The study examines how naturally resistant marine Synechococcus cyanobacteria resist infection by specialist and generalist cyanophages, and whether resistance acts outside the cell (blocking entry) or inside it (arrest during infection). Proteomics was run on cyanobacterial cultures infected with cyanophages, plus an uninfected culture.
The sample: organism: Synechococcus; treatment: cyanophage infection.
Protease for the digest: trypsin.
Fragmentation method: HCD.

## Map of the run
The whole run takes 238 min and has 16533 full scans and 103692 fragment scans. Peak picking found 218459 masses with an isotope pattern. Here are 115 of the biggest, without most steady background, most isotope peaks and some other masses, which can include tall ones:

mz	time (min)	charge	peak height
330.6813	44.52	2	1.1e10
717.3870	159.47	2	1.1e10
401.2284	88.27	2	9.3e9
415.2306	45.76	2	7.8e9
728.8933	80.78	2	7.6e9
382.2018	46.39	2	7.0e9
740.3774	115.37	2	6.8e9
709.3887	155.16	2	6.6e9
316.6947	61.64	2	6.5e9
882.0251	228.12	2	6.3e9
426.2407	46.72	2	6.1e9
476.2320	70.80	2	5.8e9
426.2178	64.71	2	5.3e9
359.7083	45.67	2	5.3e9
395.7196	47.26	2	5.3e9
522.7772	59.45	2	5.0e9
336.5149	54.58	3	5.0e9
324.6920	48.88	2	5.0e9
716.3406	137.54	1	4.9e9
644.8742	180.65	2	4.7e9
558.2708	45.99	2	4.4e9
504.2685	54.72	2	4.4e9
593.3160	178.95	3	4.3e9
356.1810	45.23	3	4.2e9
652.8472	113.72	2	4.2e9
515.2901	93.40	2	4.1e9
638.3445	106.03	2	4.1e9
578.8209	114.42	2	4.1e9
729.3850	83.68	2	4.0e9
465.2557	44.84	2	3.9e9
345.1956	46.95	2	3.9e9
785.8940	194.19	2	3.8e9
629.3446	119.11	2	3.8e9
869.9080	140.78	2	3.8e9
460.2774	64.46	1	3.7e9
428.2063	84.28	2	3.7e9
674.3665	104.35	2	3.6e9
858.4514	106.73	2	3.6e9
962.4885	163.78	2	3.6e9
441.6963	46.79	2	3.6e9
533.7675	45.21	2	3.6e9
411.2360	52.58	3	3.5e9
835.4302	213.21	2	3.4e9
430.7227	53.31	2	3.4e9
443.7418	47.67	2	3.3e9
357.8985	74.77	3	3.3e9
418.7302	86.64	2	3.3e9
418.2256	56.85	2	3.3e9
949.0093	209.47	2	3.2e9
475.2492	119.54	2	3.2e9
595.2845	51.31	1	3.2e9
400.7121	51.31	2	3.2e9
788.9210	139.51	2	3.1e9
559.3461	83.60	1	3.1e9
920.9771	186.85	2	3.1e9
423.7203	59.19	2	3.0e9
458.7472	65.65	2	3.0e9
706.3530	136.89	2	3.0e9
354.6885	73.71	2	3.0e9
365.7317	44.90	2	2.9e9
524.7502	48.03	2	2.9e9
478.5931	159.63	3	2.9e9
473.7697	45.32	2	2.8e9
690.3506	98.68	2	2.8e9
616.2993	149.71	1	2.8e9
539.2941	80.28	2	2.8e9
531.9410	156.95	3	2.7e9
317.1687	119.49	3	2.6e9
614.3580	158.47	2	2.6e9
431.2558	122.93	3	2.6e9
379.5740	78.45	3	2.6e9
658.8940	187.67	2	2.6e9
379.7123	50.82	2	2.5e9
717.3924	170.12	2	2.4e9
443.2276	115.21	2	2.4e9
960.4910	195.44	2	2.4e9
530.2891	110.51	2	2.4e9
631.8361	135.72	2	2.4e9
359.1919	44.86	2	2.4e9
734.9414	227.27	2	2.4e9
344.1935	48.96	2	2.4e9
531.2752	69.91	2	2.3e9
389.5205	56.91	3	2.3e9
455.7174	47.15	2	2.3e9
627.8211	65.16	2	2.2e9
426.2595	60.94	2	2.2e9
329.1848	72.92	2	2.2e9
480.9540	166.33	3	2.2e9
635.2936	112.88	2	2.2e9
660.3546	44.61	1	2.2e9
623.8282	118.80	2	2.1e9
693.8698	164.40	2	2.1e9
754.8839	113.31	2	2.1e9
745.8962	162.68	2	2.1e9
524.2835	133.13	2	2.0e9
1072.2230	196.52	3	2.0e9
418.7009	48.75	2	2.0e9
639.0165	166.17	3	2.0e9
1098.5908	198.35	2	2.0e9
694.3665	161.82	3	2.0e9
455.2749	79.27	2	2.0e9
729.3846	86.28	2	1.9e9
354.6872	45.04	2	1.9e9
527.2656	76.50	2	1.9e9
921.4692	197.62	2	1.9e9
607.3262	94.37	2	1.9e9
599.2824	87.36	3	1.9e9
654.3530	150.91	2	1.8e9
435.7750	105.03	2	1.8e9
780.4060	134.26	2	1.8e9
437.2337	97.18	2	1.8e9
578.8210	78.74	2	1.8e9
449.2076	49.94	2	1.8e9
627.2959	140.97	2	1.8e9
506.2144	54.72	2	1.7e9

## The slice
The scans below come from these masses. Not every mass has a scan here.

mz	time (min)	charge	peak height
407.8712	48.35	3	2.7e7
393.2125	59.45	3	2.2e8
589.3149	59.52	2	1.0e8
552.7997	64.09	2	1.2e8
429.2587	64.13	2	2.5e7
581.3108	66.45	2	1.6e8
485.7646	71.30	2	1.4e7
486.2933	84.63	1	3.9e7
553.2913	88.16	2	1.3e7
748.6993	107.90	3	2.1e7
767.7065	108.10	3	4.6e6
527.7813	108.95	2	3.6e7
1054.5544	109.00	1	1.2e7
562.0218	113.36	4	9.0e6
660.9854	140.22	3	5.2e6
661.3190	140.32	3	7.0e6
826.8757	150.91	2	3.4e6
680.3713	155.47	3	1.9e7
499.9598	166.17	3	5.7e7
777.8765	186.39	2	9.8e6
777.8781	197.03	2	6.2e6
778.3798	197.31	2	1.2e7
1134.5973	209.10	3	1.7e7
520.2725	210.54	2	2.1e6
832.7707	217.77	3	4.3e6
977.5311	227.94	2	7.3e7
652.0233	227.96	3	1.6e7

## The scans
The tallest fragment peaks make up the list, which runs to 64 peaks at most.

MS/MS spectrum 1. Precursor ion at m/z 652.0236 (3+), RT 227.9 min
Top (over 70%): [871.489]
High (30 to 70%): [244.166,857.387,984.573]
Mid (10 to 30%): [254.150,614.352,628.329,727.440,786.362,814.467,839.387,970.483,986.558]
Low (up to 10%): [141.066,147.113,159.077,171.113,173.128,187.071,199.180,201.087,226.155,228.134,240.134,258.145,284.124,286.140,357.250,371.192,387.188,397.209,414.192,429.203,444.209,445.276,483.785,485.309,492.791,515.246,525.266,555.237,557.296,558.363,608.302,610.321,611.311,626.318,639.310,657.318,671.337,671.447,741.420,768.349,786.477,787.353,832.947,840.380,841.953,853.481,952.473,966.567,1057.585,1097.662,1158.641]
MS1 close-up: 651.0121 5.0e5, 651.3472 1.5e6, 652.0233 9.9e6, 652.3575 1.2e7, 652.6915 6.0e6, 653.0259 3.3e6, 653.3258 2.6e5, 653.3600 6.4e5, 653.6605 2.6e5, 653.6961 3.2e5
Hits:
1) ADVQGSVEAILGSLEQLPK (almost certain, 99%)
Annotated peaks:
147.11  y1
159.08  a2
171.11  internal LG
187.07  b2
201.09  internal EA
226.16  y2-H2O
228.13  internal VQ
244.17  y2
258.15  a3
286.14  b3
357.25  y3
371.19  internal LEQ
387.19  internal SVEA
483.79  y9-H2O++
485.31  y4
492.79  y9++
614.35  y5
639.31  b7-H2O
657.32  b7
727.44  y6
768.35  b8-H2O
786.36  b8
814.47  y7
839.39  b9-H2O
840.38  b9-NH3
853.48  y8-H2O
871.49  y8
952.47  b10-H2O
966.57  y9-H2O
970.48  b10
984.57  y9
1097.66  y10

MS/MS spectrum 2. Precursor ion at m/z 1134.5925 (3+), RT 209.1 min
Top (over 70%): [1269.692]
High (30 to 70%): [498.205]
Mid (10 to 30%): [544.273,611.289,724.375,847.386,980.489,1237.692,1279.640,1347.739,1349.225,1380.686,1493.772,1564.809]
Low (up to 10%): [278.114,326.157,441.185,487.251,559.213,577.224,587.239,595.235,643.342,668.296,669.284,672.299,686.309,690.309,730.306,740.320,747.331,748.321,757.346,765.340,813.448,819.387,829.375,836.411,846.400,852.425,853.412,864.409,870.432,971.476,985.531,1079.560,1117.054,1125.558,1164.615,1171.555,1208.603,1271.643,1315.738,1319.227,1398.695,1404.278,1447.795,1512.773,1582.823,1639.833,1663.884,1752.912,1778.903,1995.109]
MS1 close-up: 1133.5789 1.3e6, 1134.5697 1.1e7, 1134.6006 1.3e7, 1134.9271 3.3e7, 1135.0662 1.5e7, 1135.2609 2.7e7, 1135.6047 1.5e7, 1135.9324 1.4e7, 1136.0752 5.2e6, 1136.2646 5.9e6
Hits:
1) ETYNSLGVPIGATVQAIQAM[+15.9949]KEVTAGLVGPDAGK (highly likely, 90%)
Annotated peaks:
278.11  internal YN
487.25  y5
544.27  y6
577.22  b5-H2O
595.24  b5
643.34  y7
690.31  b6-H2O
747.33  b7-H2O
748.32  b7-NH3
765.34  b7
813.45  y9
836.41  a8
846.40  b8-H2O
847.39  b8-NH3
864.41  b8
985.53  y11
1164.62  y24++
1237.69  y26-CH4SO++
1269.69  y26++
1315.74  y28-CH4SO++
1319.23  y27++
1347.74  y28++
1404.28  y29++
1447.80  y30++
1512.77  b15-H2O

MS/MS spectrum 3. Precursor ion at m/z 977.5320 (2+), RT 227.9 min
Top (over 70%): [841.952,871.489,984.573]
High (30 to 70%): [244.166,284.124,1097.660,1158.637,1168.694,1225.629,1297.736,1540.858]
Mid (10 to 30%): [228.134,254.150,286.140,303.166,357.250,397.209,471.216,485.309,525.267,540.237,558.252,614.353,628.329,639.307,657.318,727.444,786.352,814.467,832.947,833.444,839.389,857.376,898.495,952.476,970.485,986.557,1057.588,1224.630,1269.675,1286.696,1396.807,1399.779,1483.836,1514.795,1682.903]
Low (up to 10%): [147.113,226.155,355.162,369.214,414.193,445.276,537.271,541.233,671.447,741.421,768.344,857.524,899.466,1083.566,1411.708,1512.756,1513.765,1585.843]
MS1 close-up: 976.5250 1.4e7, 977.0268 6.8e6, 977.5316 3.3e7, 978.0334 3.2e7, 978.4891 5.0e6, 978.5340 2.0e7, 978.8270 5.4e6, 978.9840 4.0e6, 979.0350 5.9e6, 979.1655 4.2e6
Same neutral mass as scan 1, at another charge and at about the same time. Shared peaks include scan 1's y2, y3, y4, y5, y7, y8, y9 and y10.
Hits:
1) ADVQGSVEAILGSLEQLPK (almost certain, 99%)
Annotated peaks:
147.11  y1
226.16  y2-H2O
228.13  internal VQ
244.17  y2
286.14  b3
357.25  y3
471.22  b5
485.31  y4
540.24  b6-H2O
558.25  b6
614.35  y5
639.31  b7-H2O
657.32  b7
814.47  y7
839.39  b9-H2O
871.49  y8
952.48  b10-H2O
970.49  b10
984.57  y9
1083.57  b11
1097.66  y10
1168.69  y11
1297.74  y12
1396.81  y13
1483.84  y14
1540.86  y15

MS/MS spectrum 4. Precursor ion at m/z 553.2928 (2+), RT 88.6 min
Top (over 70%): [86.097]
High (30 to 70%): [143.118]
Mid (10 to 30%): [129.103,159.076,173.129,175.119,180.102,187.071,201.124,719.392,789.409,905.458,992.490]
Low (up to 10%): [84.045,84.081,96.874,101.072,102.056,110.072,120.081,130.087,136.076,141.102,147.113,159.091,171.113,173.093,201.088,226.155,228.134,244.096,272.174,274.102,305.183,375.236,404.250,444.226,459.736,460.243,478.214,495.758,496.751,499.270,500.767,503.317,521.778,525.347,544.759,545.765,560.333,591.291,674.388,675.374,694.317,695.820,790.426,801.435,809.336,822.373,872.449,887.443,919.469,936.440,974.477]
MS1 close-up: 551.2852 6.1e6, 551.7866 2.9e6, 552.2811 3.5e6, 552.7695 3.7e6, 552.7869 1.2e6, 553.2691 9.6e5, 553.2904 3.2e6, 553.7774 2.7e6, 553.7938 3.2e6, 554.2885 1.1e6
Hits:
1) ISN[+0.9840]ASEVVASK (almost certain, 99%)
Annotated peaks:
84.05  imm(E-H2O)
84.08  imm(K-NH3)
86.10  imm(L/I)
102.06  imm(E)
129.10  y1-H2O
130.09  y1-NH3
143.12  internal VA-CO
147.11  y1
159.08  internal AS
171.11  internal VA
173.13  a2
187.07  internal N[+0.9840]A
201.12  b2
274.10  internal SN[+0.9840]A
305.18  y3
404.25  y4
444.23  y9-H2O++
496.75  y10++
503.32  y5
719.39  y7
790.43  y8
872.45  b9
887.44  y9-H2O
905.46  y9
974.48  y10-H2O
992.49  y10

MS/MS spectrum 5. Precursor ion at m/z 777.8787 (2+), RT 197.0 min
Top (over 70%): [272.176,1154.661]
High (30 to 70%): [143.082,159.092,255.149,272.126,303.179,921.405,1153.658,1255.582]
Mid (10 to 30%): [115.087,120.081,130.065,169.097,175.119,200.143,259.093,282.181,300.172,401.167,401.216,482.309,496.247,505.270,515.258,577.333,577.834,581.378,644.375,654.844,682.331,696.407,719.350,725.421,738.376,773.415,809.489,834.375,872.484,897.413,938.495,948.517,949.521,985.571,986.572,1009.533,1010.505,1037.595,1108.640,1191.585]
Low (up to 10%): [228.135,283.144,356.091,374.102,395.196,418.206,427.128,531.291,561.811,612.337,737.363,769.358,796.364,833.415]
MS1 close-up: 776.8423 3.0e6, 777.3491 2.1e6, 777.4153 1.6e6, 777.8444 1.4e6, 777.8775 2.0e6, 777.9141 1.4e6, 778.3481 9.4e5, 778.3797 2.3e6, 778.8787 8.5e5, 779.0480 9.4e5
Hits:
1) WLGGMLTNWTTM[+15.9949]K (almost certain, 99%)
Annotated peaks:
159.09  imm(W)
228.14  internal LGG
272.18  a2
300.17  b2
395.20  y3
496.25  y4
682.33  y5
769.36  parent-NH3++
796.36  y6
833.42  y7-CH4SO
897.41  y7
1010.51  y8
1191.59  y11-CH4SO
1255.58  y11
Further peaks fit a co-eluting peptide: AAEEPALVELLDQR/2 at m/z 777.41, with b2 143.08, y1 175.12, b3 272.13, y2 303.18, b4 401.17, y3 418.21, y4 531.29, y5 644.38, y6 773.42, y7 872.48, y8 985.57, y10 1153.66

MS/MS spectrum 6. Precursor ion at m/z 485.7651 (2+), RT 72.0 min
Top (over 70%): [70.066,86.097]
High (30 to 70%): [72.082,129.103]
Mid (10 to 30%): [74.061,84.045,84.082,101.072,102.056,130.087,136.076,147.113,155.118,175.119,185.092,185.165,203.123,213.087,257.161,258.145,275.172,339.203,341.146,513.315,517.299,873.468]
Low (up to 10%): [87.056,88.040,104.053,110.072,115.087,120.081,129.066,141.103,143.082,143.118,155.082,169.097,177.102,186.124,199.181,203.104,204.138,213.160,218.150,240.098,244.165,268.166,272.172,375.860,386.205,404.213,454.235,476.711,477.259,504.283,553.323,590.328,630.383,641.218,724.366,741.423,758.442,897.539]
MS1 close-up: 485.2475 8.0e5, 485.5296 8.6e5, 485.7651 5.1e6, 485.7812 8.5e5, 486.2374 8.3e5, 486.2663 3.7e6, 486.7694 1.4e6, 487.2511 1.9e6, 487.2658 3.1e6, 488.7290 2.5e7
Hits:
1) GFNVIHQR (more likely than not, 80%)
Annotated peaks:
72.08  imm(V)
84.05  imm(Q-NH3)
86.10  imm(L/I)
87.06  imm(N)
101.07  imm(Q)
110.07  imm(H)
120.08  imm(F)
175.12  y1
177.10  a2
477.26  parent-NH3++
553.32  y4

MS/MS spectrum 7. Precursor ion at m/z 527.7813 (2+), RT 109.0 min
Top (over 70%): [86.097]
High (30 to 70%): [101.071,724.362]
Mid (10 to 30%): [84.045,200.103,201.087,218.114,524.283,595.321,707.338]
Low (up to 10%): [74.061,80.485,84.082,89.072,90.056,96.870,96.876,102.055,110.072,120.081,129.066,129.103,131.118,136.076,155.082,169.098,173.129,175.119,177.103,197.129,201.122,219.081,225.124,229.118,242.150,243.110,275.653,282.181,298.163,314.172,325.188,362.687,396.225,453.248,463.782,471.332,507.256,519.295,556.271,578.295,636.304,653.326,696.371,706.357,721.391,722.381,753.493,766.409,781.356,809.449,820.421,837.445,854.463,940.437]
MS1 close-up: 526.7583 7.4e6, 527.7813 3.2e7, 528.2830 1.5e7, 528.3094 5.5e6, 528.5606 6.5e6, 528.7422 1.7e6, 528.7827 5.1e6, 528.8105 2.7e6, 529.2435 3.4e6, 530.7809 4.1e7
Hits:
1) APLNQAEIQA (almost certain, 99%)
Annotated peaks:
84.05  imm(E-H2O)
86.10  imm(L/I)
90.06  y1
101.07  imm(Q)
102.06  imm(E)
169.10  b2
200.10  y2-H2O
201.09  y2-NH3
218.11  y2
242.15  internal IQ
243.11  internal NQ
282.18  b3
314.17  y3-NH3
325.19  internal PLN
396.23  b4
453.25  internal PLNQ
507.26  b5-NH3
524.28  b5
578.30  b6-NH3
595.32  b6
653.33  internal PLNQAE
696.37  a7
706.36  b7-H2O
707.34  b7-NH3
724.36  b7
809.45  a8
820.42  b8-NH3
837.45  b8

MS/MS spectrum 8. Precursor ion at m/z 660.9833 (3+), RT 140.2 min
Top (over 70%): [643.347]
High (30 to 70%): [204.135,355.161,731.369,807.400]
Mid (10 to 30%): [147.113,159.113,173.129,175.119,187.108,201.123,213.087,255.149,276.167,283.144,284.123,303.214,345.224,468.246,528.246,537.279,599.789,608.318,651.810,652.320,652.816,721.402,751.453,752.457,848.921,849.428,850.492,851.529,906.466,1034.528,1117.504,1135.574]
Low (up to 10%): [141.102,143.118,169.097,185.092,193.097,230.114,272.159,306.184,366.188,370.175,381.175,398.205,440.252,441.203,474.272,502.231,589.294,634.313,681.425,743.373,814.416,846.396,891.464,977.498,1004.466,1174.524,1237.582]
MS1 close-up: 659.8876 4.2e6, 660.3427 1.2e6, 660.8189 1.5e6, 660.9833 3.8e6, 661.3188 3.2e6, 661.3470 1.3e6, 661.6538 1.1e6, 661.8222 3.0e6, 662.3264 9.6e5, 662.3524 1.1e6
Hits:
1) APDPAKYPC[+57.0215]MQLAYAAGR isolated at M+1 (more likely than not, 80%)
2) APDPAKYPC[+57.0215]MQ[+0.9840]LAYAAGR (less likely, 5%)
The extra dalton could be deamidation or an isotope peak.
Annotated peaks, assuming the first:
141.10  a2
169.10  b2
175.12  y1
284.12  b3
381.18  b4
537.28  y5
608.32  y6
721.40  y7
743.37  b7
848.92  y15++
849.43  y15++ isotope
1237.58  y11

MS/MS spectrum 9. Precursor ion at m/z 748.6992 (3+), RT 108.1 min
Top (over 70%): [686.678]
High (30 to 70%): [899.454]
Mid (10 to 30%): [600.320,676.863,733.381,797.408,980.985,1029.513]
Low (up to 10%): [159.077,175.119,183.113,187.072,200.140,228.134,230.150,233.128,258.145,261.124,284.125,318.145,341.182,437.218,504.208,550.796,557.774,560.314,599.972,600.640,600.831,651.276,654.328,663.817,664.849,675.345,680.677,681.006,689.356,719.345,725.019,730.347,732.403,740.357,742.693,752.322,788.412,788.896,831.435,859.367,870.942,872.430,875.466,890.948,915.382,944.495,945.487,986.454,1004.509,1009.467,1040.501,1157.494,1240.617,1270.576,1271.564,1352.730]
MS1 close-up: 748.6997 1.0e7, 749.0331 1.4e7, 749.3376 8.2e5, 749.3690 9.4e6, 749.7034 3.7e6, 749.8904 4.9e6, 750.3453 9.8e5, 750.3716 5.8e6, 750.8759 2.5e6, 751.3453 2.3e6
Hits:
1) ADPYGFQHEVRPDNSSVVAR (almost certain, 99%)
Annotated peaks:
159.08  a2
175.12  y1
187.07  b2
284.13  b3
318.15  internal PYG
504.21  b5
550.80  y10++
651.28  b6
654.33  y17+++
664.85  y12++
686.68  y18+++
725.02  y19+++
732.40  y7
733.38  y13++
742.69  parent-H2O+++
788.41  y14-H2O++
788.90  y14-NH3++
797.41  y14++
870.94  y15++
890.95  y16-NH3++
899.45  y16++
980.99  y17++
1029.51  y18++

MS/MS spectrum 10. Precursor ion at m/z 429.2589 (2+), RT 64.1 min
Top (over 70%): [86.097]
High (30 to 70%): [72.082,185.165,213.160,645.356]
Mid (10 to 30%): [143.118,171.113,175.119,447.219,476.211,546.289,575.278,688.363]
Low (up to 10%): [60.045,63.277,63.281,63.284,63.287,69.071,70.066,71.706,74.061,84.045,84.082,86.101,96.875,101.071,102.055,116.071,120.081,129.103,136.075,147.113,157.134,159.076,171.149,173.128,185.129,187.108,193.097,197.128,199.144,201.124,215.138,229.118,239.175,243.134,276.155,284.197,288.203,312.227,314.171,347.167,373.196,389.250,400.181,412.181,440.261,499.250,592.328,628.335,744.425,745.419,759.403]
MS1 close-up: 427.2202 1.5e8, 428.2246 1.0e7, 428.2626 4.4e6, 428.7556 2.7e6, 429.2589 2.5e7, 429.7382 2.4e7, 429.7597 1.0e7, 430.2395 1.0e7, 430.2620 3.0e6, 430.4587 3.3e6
Hits:
1) IVVVGNEK (almost certain, 99%)
Annotated peaks:
72.08  imm(V)
84.05  imm(E-H2O)
84.08  imm(K-NH3)
86.10  imm(L/I)
102.06  imm(E)
129.10  y1-H2O
147.11  y1
171.15  internal VV-CO
185.17  a2
199.14  internal VV
213.16  b2
276.16  y2
312.23  b3
400.18  internal VGNE
447.22  y4
546.29  y5
628.34  y6-NH3
645.36  y6
744.43  y7

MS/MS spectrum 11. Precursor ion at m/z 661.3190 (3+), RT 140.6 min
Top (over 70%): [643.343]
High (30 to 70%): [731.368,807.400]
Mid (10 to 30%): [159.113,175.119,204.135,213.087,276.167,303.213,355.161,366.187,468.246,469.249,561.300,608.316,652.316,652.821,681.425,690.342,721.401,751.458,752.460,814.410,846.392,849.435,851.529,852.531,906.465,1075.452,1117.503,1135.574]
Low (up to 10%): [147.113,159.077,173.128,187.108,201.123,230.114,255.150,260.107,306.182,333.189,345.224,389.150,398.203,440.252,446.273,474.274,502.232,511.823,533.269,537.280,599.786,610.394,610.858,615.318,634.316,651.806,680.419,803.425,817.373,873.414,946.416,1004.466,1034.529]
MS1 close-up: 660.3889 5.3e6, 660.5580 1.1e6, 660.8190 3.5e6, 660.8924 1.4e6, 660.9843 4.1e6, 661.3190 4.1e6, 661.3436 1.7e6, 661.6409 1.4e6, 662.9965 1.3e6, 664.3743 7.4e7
Hits:
1) APDPAKYPC[+57.0215]MQ[+0.9840]LAYAAGR isolated at M+1 (about even, 40%)
2) APDPAKYPC[+57.0215]MQLAYAAGR isolated at M+2 (less likely, 20%)
The extra dalton could be deamidation or an isotope peak.
Annotated peaks, assuming the first:
175.12  y1
537.28  y5
608.32  y6
721.40  y7

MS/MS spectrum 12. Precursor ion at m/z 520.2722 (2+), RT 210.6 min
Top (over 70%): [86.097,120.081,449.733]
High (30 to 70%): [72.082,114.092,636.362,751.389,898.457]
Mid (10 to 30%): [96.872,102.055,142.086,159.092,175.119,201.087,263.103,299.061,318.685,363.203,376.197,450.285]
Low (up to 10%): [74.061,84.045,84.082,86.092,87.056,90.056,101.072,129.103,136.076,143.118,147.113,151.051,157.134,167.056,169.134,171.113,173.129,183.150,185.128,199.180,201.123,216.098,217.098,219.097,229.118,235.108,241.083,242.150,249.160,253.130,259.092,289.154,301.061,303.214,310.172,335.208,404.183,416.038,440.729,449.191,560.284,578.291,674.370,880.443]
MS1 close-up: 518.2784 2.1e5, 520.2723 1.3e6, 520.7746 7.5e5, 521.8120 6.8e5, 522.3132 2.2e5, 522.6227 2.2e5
Hits:
1) [+42.0106]-VFDWFKR (almost certain, 99%)
Annotated peaks:
72.08  imm(V)
84.08  imm(K-NH3)
114.09  a1
120.08  imm(F)
142.09  b1
159.09  imm(W)
175.12  y1
235.11  internal FD-CO
263.10  internal FD
289.15  b2
303.21  y2
310.17  y4-NH3++
318.69  y4++
376.20  y5++
404.18  b3
440.73  y6-H2O++
449.73  y6++
450.29  y3
636.36  y4
751.39  y5
880.44  y6-H2O
898.46  y6

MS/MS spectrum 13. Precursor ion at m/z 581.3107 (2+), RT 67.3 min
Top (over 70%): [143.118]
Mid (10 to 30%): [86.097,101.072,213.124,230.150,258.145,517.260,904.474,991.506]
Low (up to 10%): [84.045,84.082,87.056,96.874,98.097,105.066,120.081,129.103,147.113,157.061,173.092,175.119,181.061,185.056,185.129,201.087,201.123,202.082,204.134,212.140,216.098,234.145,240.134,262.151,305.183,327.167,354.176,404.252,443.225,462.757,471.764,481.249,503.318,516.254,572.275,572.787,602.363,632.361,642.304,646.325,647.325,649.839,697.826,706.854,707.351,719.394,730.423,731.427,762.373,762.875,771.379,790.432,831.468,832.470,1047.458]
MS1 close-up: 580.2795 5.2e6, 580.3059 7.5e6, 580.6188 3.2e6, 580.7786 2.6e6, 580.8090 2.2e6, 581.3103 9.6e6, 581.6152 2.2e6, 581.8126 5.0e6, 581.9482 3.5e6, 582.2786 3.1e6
Compared with scan 4, this peptide measures about 56.04 Da heavier. Recurring here: scan 4's y1, y3, y4, y5, y7 and y8.
Hits:
1) [+57.0215]-ISNASEVVASK (highly likely, 85%)
Annotated peaks:
84.05  imm(E-H2O)
84.08  imm(K-NH3)
86.10  imm(L/I)
87.06  imm(N)
129.10  y1-H2O
143.12  a1
147.11  y1
202.08  internal SN
230.15  a2
234.15  y2
240.13  b2-H2O
258.15  b2
305.18  y3
354.18  b3-H2O
404.25  y4
443.23  b4
503.32  y5
632.36  y6
719.39  y7
790.43  y8
904.47  y9
991.51  y10

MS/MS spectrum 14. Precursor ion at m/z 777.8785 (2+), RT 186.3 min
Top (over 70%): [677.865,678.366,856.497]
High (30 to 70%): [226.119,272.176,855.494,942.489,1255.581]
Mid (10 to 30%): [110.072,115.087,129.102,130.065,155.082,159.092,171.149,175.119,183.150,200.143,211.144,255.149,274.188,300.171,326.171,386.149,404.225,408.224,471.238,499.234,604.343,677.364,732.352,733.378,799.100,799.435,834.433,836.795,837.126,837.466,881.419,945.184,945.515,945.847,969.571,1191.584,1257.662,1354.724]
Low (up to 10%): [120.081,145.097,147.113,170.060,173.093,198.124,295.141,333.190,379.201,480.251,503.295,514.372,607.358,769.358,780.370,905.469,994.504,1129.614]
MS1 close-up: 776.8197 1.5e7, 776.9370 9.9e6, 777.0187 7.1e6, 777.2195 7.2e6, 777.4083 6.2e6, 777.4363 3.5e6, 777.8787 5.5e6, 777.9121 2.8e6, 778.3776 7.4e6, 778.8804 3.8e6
Hits:
1) WLGGM[+15.9949]LTNWTTMK (almost certain, 99%)
Annotated peaks:
129.10  y1-H2O
147.11  y1
159.09  imm(W)
272.18  a2
300.17  b2
379.20  y3
480.25  y4
769.36  parent-NH3++
780.37  y6
881.42  y7
994.50  y8
1191.58  y11-CH4SO
1255.58  y11

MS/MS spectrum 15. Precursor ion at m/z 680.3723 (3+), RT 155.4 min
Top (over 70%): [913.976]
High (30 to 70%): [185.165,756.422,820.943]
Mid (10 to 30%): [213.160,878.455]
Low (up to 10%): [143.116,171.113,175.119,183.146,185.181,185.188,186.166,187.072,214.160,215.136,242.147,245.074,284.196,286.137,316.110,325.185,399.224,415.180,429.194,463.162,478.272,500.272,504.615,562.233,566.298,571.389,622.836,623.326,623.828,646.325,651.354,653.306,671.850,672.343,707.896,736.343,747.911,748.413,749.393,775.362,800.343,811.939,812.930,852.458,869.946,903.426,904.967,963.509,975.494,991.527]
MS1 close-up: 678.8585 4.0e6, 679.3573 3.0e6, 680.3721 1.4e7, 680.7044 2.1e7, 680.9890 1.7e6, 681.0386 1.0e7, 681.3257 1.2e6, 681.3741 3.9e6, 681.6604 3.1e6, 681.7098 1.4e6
Hits:
1) LVADEPLGLRPEMTASIAR (almost certain, 98%)
Annotated peaks:
171.11  internal VA
175.12  y1
185.17  a2
187.07  internal AD
213.16  b2
284.20  b3
286.14  internal VAD
399.22  b4
415.18  internal VADE
566.30  y10++
651.35  y12++
707.90  y13++
747.91  y14-NH3++
748.41  y14-NH3++ isotope
749.39  y7
756.42  y14++
811.94  y15-H2O++
820.94  y15++
869.95  y16-NH3++
904.97  y17-H2O++
913.98  y17++
963.51  y18++
975.49  y9

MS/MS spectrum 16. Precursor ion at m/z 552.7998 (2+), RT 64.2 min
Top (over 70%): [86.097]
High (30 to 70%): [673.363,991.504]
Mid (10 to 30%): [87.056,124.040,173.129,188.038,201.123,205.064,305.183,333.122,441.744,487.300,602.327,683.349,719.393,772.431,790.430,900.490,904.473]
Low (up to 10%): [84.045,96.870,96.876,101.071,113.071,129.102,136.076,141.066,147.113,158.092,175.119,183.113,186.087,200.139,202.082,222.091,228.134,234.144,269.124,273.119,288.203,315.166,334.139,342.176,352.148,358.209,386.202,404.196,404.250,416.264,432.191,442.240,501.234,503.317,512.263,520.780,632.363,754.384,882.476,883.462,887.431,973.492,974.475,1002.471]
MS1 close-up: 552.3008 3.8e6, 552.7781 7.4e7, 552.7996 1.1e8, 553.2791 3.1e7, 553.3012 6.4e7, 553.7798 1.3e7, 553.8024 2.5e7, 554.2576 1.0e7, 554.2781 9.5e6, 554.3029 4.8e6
Relative to scan 13, this peptide measures about 57.02 Da lighter. Recurring here: scan 13's y3, y4, y5, y6, y7, y8, y9 and y10. Shifted by that mass: scan 13's b2 to 201.12, b4 to 386.20.
Hits:
1) ISNASEVVASK (almost certain, 99%)
Annotated peaks:
84.05  imm(E-H2O)
86.10  imm(L/I)
87.06  imm(N)
129.10  y1-H2O
147.11  y1
158.09  internal NA-CO
173.13  a2
183.11  b2-H2O
186.09  internal NA
201.12  b2
202.08  internal SN
234.14  y2
273.12  internal SNA
305.18  y3
315.17  b3
358.21  a4
386.20  b4
404.25  y4
503.32  y5
632.36  y6
719.39  y7
790.43  y8
904.47  y9
973.49  y10-H2O
974.48  y10-NH3
991.50  y10
Further peaks fit a co-eluting peptide: GM[+15.9949]QVADAQLR/2 at m/z 552.78, with y1 175.12, b2 205.06, y2 288.20, b3 333.12, y3 416.26, b4 432.19, y4 487.30, y5 602.33, y6 673.36, y7 772.43, y8 900.49

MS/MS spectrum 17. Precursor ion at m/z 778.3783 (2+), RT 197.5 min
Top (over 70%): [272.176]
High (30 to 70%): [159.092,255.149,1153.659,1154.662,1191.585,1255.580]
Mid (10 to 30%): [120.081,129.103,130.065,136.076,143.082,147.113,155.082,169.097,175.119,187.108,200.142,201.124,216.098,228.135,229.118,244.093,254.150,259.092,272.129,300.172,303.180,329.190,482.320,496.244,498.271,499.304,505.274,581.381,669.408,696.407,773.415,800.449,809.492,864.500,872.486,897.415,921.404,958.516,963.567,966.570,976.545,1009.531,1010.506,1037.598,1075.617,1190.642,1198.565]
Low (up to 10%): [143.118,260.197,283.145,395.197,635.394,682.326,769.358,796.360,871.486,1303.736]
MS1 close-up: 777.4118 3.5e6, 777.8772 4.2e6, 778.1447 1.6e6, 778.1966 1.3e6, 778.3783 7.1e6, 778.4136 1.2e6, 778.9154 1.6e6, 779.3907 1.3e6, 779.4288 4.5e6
Hits:
1) WLGGMLTNWTTM[+15.9949]K isolated at M+1 (almost certain, 99%)
Annotated peaks:
129.10  y1-H2O
147.11  y1
159.09  imm(W)
228.14  internal LGG
272.18  a2
300.17  b2
395.20  y3
496.24  y4
682.33  y5
769.36  parent-NH3++
796.36  y6
897.42  y7
1010.51  y8
1191.59  y11-CH4SO
1198.57  y10
1255.58  y11

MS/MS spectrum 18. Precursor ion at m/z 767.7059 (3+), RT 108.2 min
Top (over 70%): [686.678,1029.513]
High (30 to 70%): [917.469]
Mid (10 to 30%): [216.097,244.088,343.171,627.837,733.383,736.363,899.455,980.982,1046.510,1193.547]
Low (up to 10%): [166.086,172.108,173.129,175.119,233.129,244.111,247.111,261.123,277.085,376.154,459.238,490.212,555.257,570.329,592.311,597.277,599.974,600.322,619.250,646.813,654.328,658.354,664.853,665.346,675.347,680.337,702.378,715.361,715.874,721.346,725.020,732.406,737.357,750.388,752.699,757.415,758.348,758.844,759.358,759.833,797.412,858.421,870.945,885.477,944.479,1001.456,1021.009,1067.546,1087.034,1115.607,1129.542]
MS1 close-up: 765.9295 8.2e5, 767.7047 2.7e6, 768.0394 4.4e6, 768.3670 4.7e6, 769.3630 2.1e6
Compared with scan 9, this peptide measures about 57.02 Da heavier. The peaks in common include that scan's y14++, y15++, y16++, y17++, y17+++, y18++, y18+++ and y19+++.
Hits:
1) [+57.0215]-ADPYGFQHEVRPDNSSVVAR (more likely than not, 75%)
2) AD[+57.0215]PYGFQHEVRPDNSSVVAR (less likely, 5%)
The peaks do not settle the modification site.
Annotated peaks, assuming the first:
175.12  y1
216.10  a2
600.32  y11++
654.33  y17+++
664.85  y12++
686.68  y18+++
725.02  y19+++
732.41  y7
733.38  y13++
797.41  y14++
870.95  y15++
899.46  y16++
944.48  y9
980.98  y17++
1021.01  y18-NH3++
1029.51  y18++
1087.03  y19++

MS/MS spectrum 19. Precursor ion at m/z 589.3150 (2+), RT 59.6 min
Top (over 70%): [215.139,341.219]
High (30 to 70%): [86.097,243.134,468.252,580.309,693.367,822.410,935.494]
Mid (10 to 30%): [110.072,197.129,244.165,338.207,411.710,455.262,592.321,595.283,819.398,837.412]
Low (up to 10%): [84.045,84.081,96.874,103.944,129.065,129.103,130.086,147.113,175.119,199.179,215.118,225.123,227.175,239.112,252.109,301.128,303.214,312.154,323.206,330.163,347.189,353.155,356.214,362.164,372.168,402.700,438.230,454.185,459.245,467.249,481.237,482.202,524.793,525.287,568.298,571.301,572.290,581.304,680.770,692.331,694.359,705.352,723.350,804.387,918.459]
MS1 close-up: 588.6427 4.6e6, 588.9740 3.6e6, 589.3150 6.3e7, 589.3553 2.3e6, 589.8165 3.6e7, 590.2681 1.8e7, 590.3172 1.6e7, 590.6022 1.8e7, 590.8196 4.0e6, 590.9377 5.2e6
Hits:
1) EILETHNPPK (almost certain, 99%)
Annotated peaks:
84.05  imm(E-H2O)
84.08  imm(K-NH3)
86.10  imm(L/I)
110.07  imm(H)
129.10  y1-H2O
130.09  y1-NH3
147.11  y1
199.18  internal IL-CO
215.14  a2
225.12  b2-H2O
227.18  internal IL
239.11  internal TH
243.13  b2
244.17  y2
252.11  internal HN
323.21  y3-H2O
338.21  b3-H2O
341.22  y3
347.19  y6++
353.16  internal THN
356.21  b3
402.70  y7-H2O++
411.71  y7++
455.26  y4
459.25  y8-H2O++
467.25  b4-H2O
468.25  y8++
482.20  internal ETHN
524.79  y9++
568.30  b5-H2O
580.31  parent-H2O++
592.32  y5
693.37  y6
705.35  b6-H2O
819.40  b7-H2O
822.41  y7
837.41  b7
935.49  y8

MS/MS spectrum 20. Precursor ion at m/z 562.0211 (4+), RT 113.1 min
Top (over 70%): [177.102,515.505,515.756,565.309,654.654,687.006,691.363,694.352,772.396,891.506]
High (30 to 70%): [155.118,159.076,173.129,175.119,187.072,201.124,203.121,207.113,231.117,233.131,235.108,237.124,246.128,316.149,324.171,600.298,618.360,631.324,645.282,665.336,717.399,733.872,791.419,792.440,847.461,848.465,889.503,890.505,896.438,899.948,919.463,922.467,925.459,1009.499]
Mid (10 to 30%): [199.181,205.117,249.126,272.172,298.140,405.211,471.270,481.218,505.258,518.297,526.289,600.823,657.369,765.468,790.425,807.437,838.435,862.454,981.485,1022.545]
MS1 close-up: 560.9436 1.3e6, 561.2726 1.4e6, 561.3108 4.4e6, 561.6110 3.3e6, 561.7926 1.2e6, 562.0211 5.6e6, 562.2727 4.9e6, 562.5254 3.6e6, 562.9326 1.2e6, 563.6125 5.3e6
Against scan 9, the neutral mass is about 0.98 Da heavier. Shared peaks include scan 9's b2 and y1. Moved by the same mass, divided by the ion's charge: scan 9's y13++ to 733.87, y16++ to 899.95, y17++ to 981.49, y17+++ to 654.65, y18+++ to 687.01.
Hits:
1) ADPYGFQHEVRPDN[+0.9840]SSVVAR (highly likely, 85%)
Annotated peaks:
159.08  a2
175.12  y1
187.07  b2
515.51  y18++++
515.76  y18++++ isotope
600.30  y16+++
600.82  y11++
618.36  y6
654.65  y17+++
687.01  y18+++
733.87  y13++
899.95  y16++
981.49  y17++

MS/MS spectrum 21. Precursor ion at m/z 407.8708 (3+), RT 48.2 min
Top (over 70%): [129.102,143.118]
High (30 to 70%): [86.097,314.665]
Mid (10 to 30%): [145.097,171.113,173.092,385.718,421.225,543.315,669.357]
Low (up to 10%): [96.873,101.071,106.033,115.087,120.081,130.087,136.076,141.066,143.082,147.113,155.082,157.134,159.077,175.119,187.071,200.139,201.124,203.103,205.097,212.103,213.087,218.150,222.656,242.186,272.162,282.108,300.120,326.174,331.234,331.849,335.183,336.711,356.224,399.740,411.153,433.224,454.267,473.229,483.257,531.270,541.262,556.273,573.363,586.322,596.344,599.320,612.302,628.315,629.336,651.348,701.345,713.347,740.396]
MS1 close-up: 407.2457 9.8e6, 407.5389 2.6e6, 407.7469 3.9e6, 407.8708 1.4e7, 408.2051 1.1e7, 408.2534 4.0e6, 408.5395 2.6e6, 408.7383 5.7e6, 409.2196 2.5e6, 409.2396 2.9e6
Hits: no reliable match

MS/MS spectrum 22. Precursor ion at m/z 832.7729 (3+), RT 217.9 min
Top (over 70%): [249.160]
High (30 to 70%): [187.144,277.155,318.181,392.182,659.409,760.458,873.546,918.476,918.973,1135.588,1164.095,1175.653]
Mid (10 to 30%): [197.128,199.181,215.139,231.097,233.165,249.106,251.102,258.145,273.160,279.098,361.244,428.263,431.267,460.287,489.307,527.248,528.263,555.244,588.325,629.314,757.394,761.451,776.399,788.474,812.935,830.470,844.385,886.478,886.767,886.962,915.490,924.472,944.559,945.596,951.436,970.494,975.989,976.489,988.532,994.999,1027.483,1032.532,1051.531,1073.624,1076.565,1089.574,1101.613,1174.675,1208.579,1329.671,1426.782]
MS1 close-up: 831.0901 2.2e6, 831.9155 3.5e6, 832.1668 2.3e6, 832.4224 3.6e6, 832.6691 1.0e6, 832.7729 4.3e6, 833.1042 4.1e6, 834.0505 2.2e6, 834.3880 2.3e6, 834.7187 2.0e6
Hits:
1) TIEEGVNTNSYLTEALTGIQTIK isolated at M+1 (almost certain, 99%)
Annotated peaks:
187.14  a2
197.13  b2-H2O
215.14  b2
361.24  y3
428.26  y8-H2O++
489.31  y4
629.31  b6
659.41  y6
760.46  y7
873.55  y8
1027.48  b10-H2O
1073.62  y10
1076.57  y20++
1174.68  y11

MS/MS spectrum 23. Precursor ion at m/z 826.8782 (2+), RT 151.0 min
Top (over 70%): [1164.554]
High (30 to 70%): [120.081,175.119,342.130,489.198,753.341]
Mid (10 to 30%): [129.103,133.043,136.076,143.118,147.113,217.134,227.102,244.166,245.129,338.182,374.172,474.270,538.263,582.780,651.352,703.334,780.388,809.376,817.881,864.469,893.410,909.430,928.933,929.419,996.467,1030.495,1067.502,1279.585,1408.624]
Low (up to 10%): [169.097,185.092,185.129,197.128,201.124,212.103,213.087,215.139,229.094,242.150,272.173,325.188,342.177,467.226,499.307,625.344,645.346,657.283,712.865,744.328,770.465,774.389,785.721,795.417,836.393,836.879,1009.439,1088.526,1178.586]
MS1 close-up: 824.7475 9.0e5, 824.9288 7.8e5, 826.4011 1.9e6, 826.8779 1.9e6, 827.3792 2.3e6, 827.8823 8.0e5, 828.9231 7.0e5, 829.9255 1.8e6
Hits:
1) FPEDPASEELAEYR (almost certain, 99%)
Annotated peaks:
120.08  imm(F)
136.08  imm(Y)
169.10  internal PA
175.12  y1
185.09  internal DP-CO
185.13  internal LA
213.09  internal DP
217.13  a2
227.10  internal PE
245.13  b2
338.18  y2
342.13  internal PED
374.17  b3
467.23  y3
489.20  b4
538.26  y4
582.78  y10++
651.35  y5
657.28  b6
753.34  y13++
780.39  y6
909.43  y7
996.47  y8
1067.50  y9
1164.55  y10
1279.59  y11
1408.62  y12

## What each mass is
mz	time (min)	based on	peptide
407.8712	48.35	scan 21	unlabelled
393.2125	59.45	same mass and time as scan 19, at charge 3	EILETHNPPK
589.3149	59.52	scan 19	EILETHNPPK
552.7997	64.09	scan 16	ISNASEVVASK
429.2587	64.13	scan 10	IVVVGNEK
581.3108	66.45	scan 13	[+57.0215]-ISNASEVVASK
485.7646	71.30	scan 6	GFNVIHQR (uncertain)
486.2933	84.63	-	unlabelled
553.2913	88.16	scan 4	ISN[+0.9840]ASEVVASK
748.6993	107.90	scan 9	ADPYGFQHEVRPDNSSVVAR
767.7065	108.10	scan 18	[+57.0215]-ADPYGFQHEVRPDNSSVVAR (site uncertain)
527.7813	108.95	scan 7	APLNQAEIQA
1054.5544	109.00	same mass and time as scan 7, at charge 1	APLNQAEIQA
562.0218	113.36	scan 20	ADPYGFQHEVRPDN[+0.9840]SSVVAR
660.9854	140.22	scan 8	APDPAKYPC[+57.0215]MQLAYAAGR isolated at M+1 (uncertain)
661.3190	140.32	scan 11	APDPAKYPC[+57.0215]MQ[+0.9840]LAYAAGR isolated at M+1 (only a guess)
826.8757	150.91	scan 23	FPEDPASEELAEYR
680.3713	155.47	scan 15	LVADEPLGLRPEMTASIAR
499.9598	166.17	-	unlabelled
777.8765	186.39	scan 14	WLGGM[+15.9949]LTNWTTMK
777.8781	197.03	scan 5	WLGGMLTNWTTM[+15.9949]K
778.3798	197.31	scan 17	WLGGMLTNWTTM[+15.9949]K isolated at M+1
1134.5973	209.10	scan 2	ETYNSLGVPIGATVQAIQAM[+15.9949]KEVTAGLVGPDAGK
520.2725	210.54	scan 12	[+42.0106]-VFDWFKR
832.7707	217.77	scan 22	TIEEGVNTNSYLTEALTGIQTIK isolated at M+1
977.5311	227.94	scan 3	ADVQGSVEAILGSLEQLPK
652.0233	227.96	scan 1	ADVQGSVEAILGSLEQLPK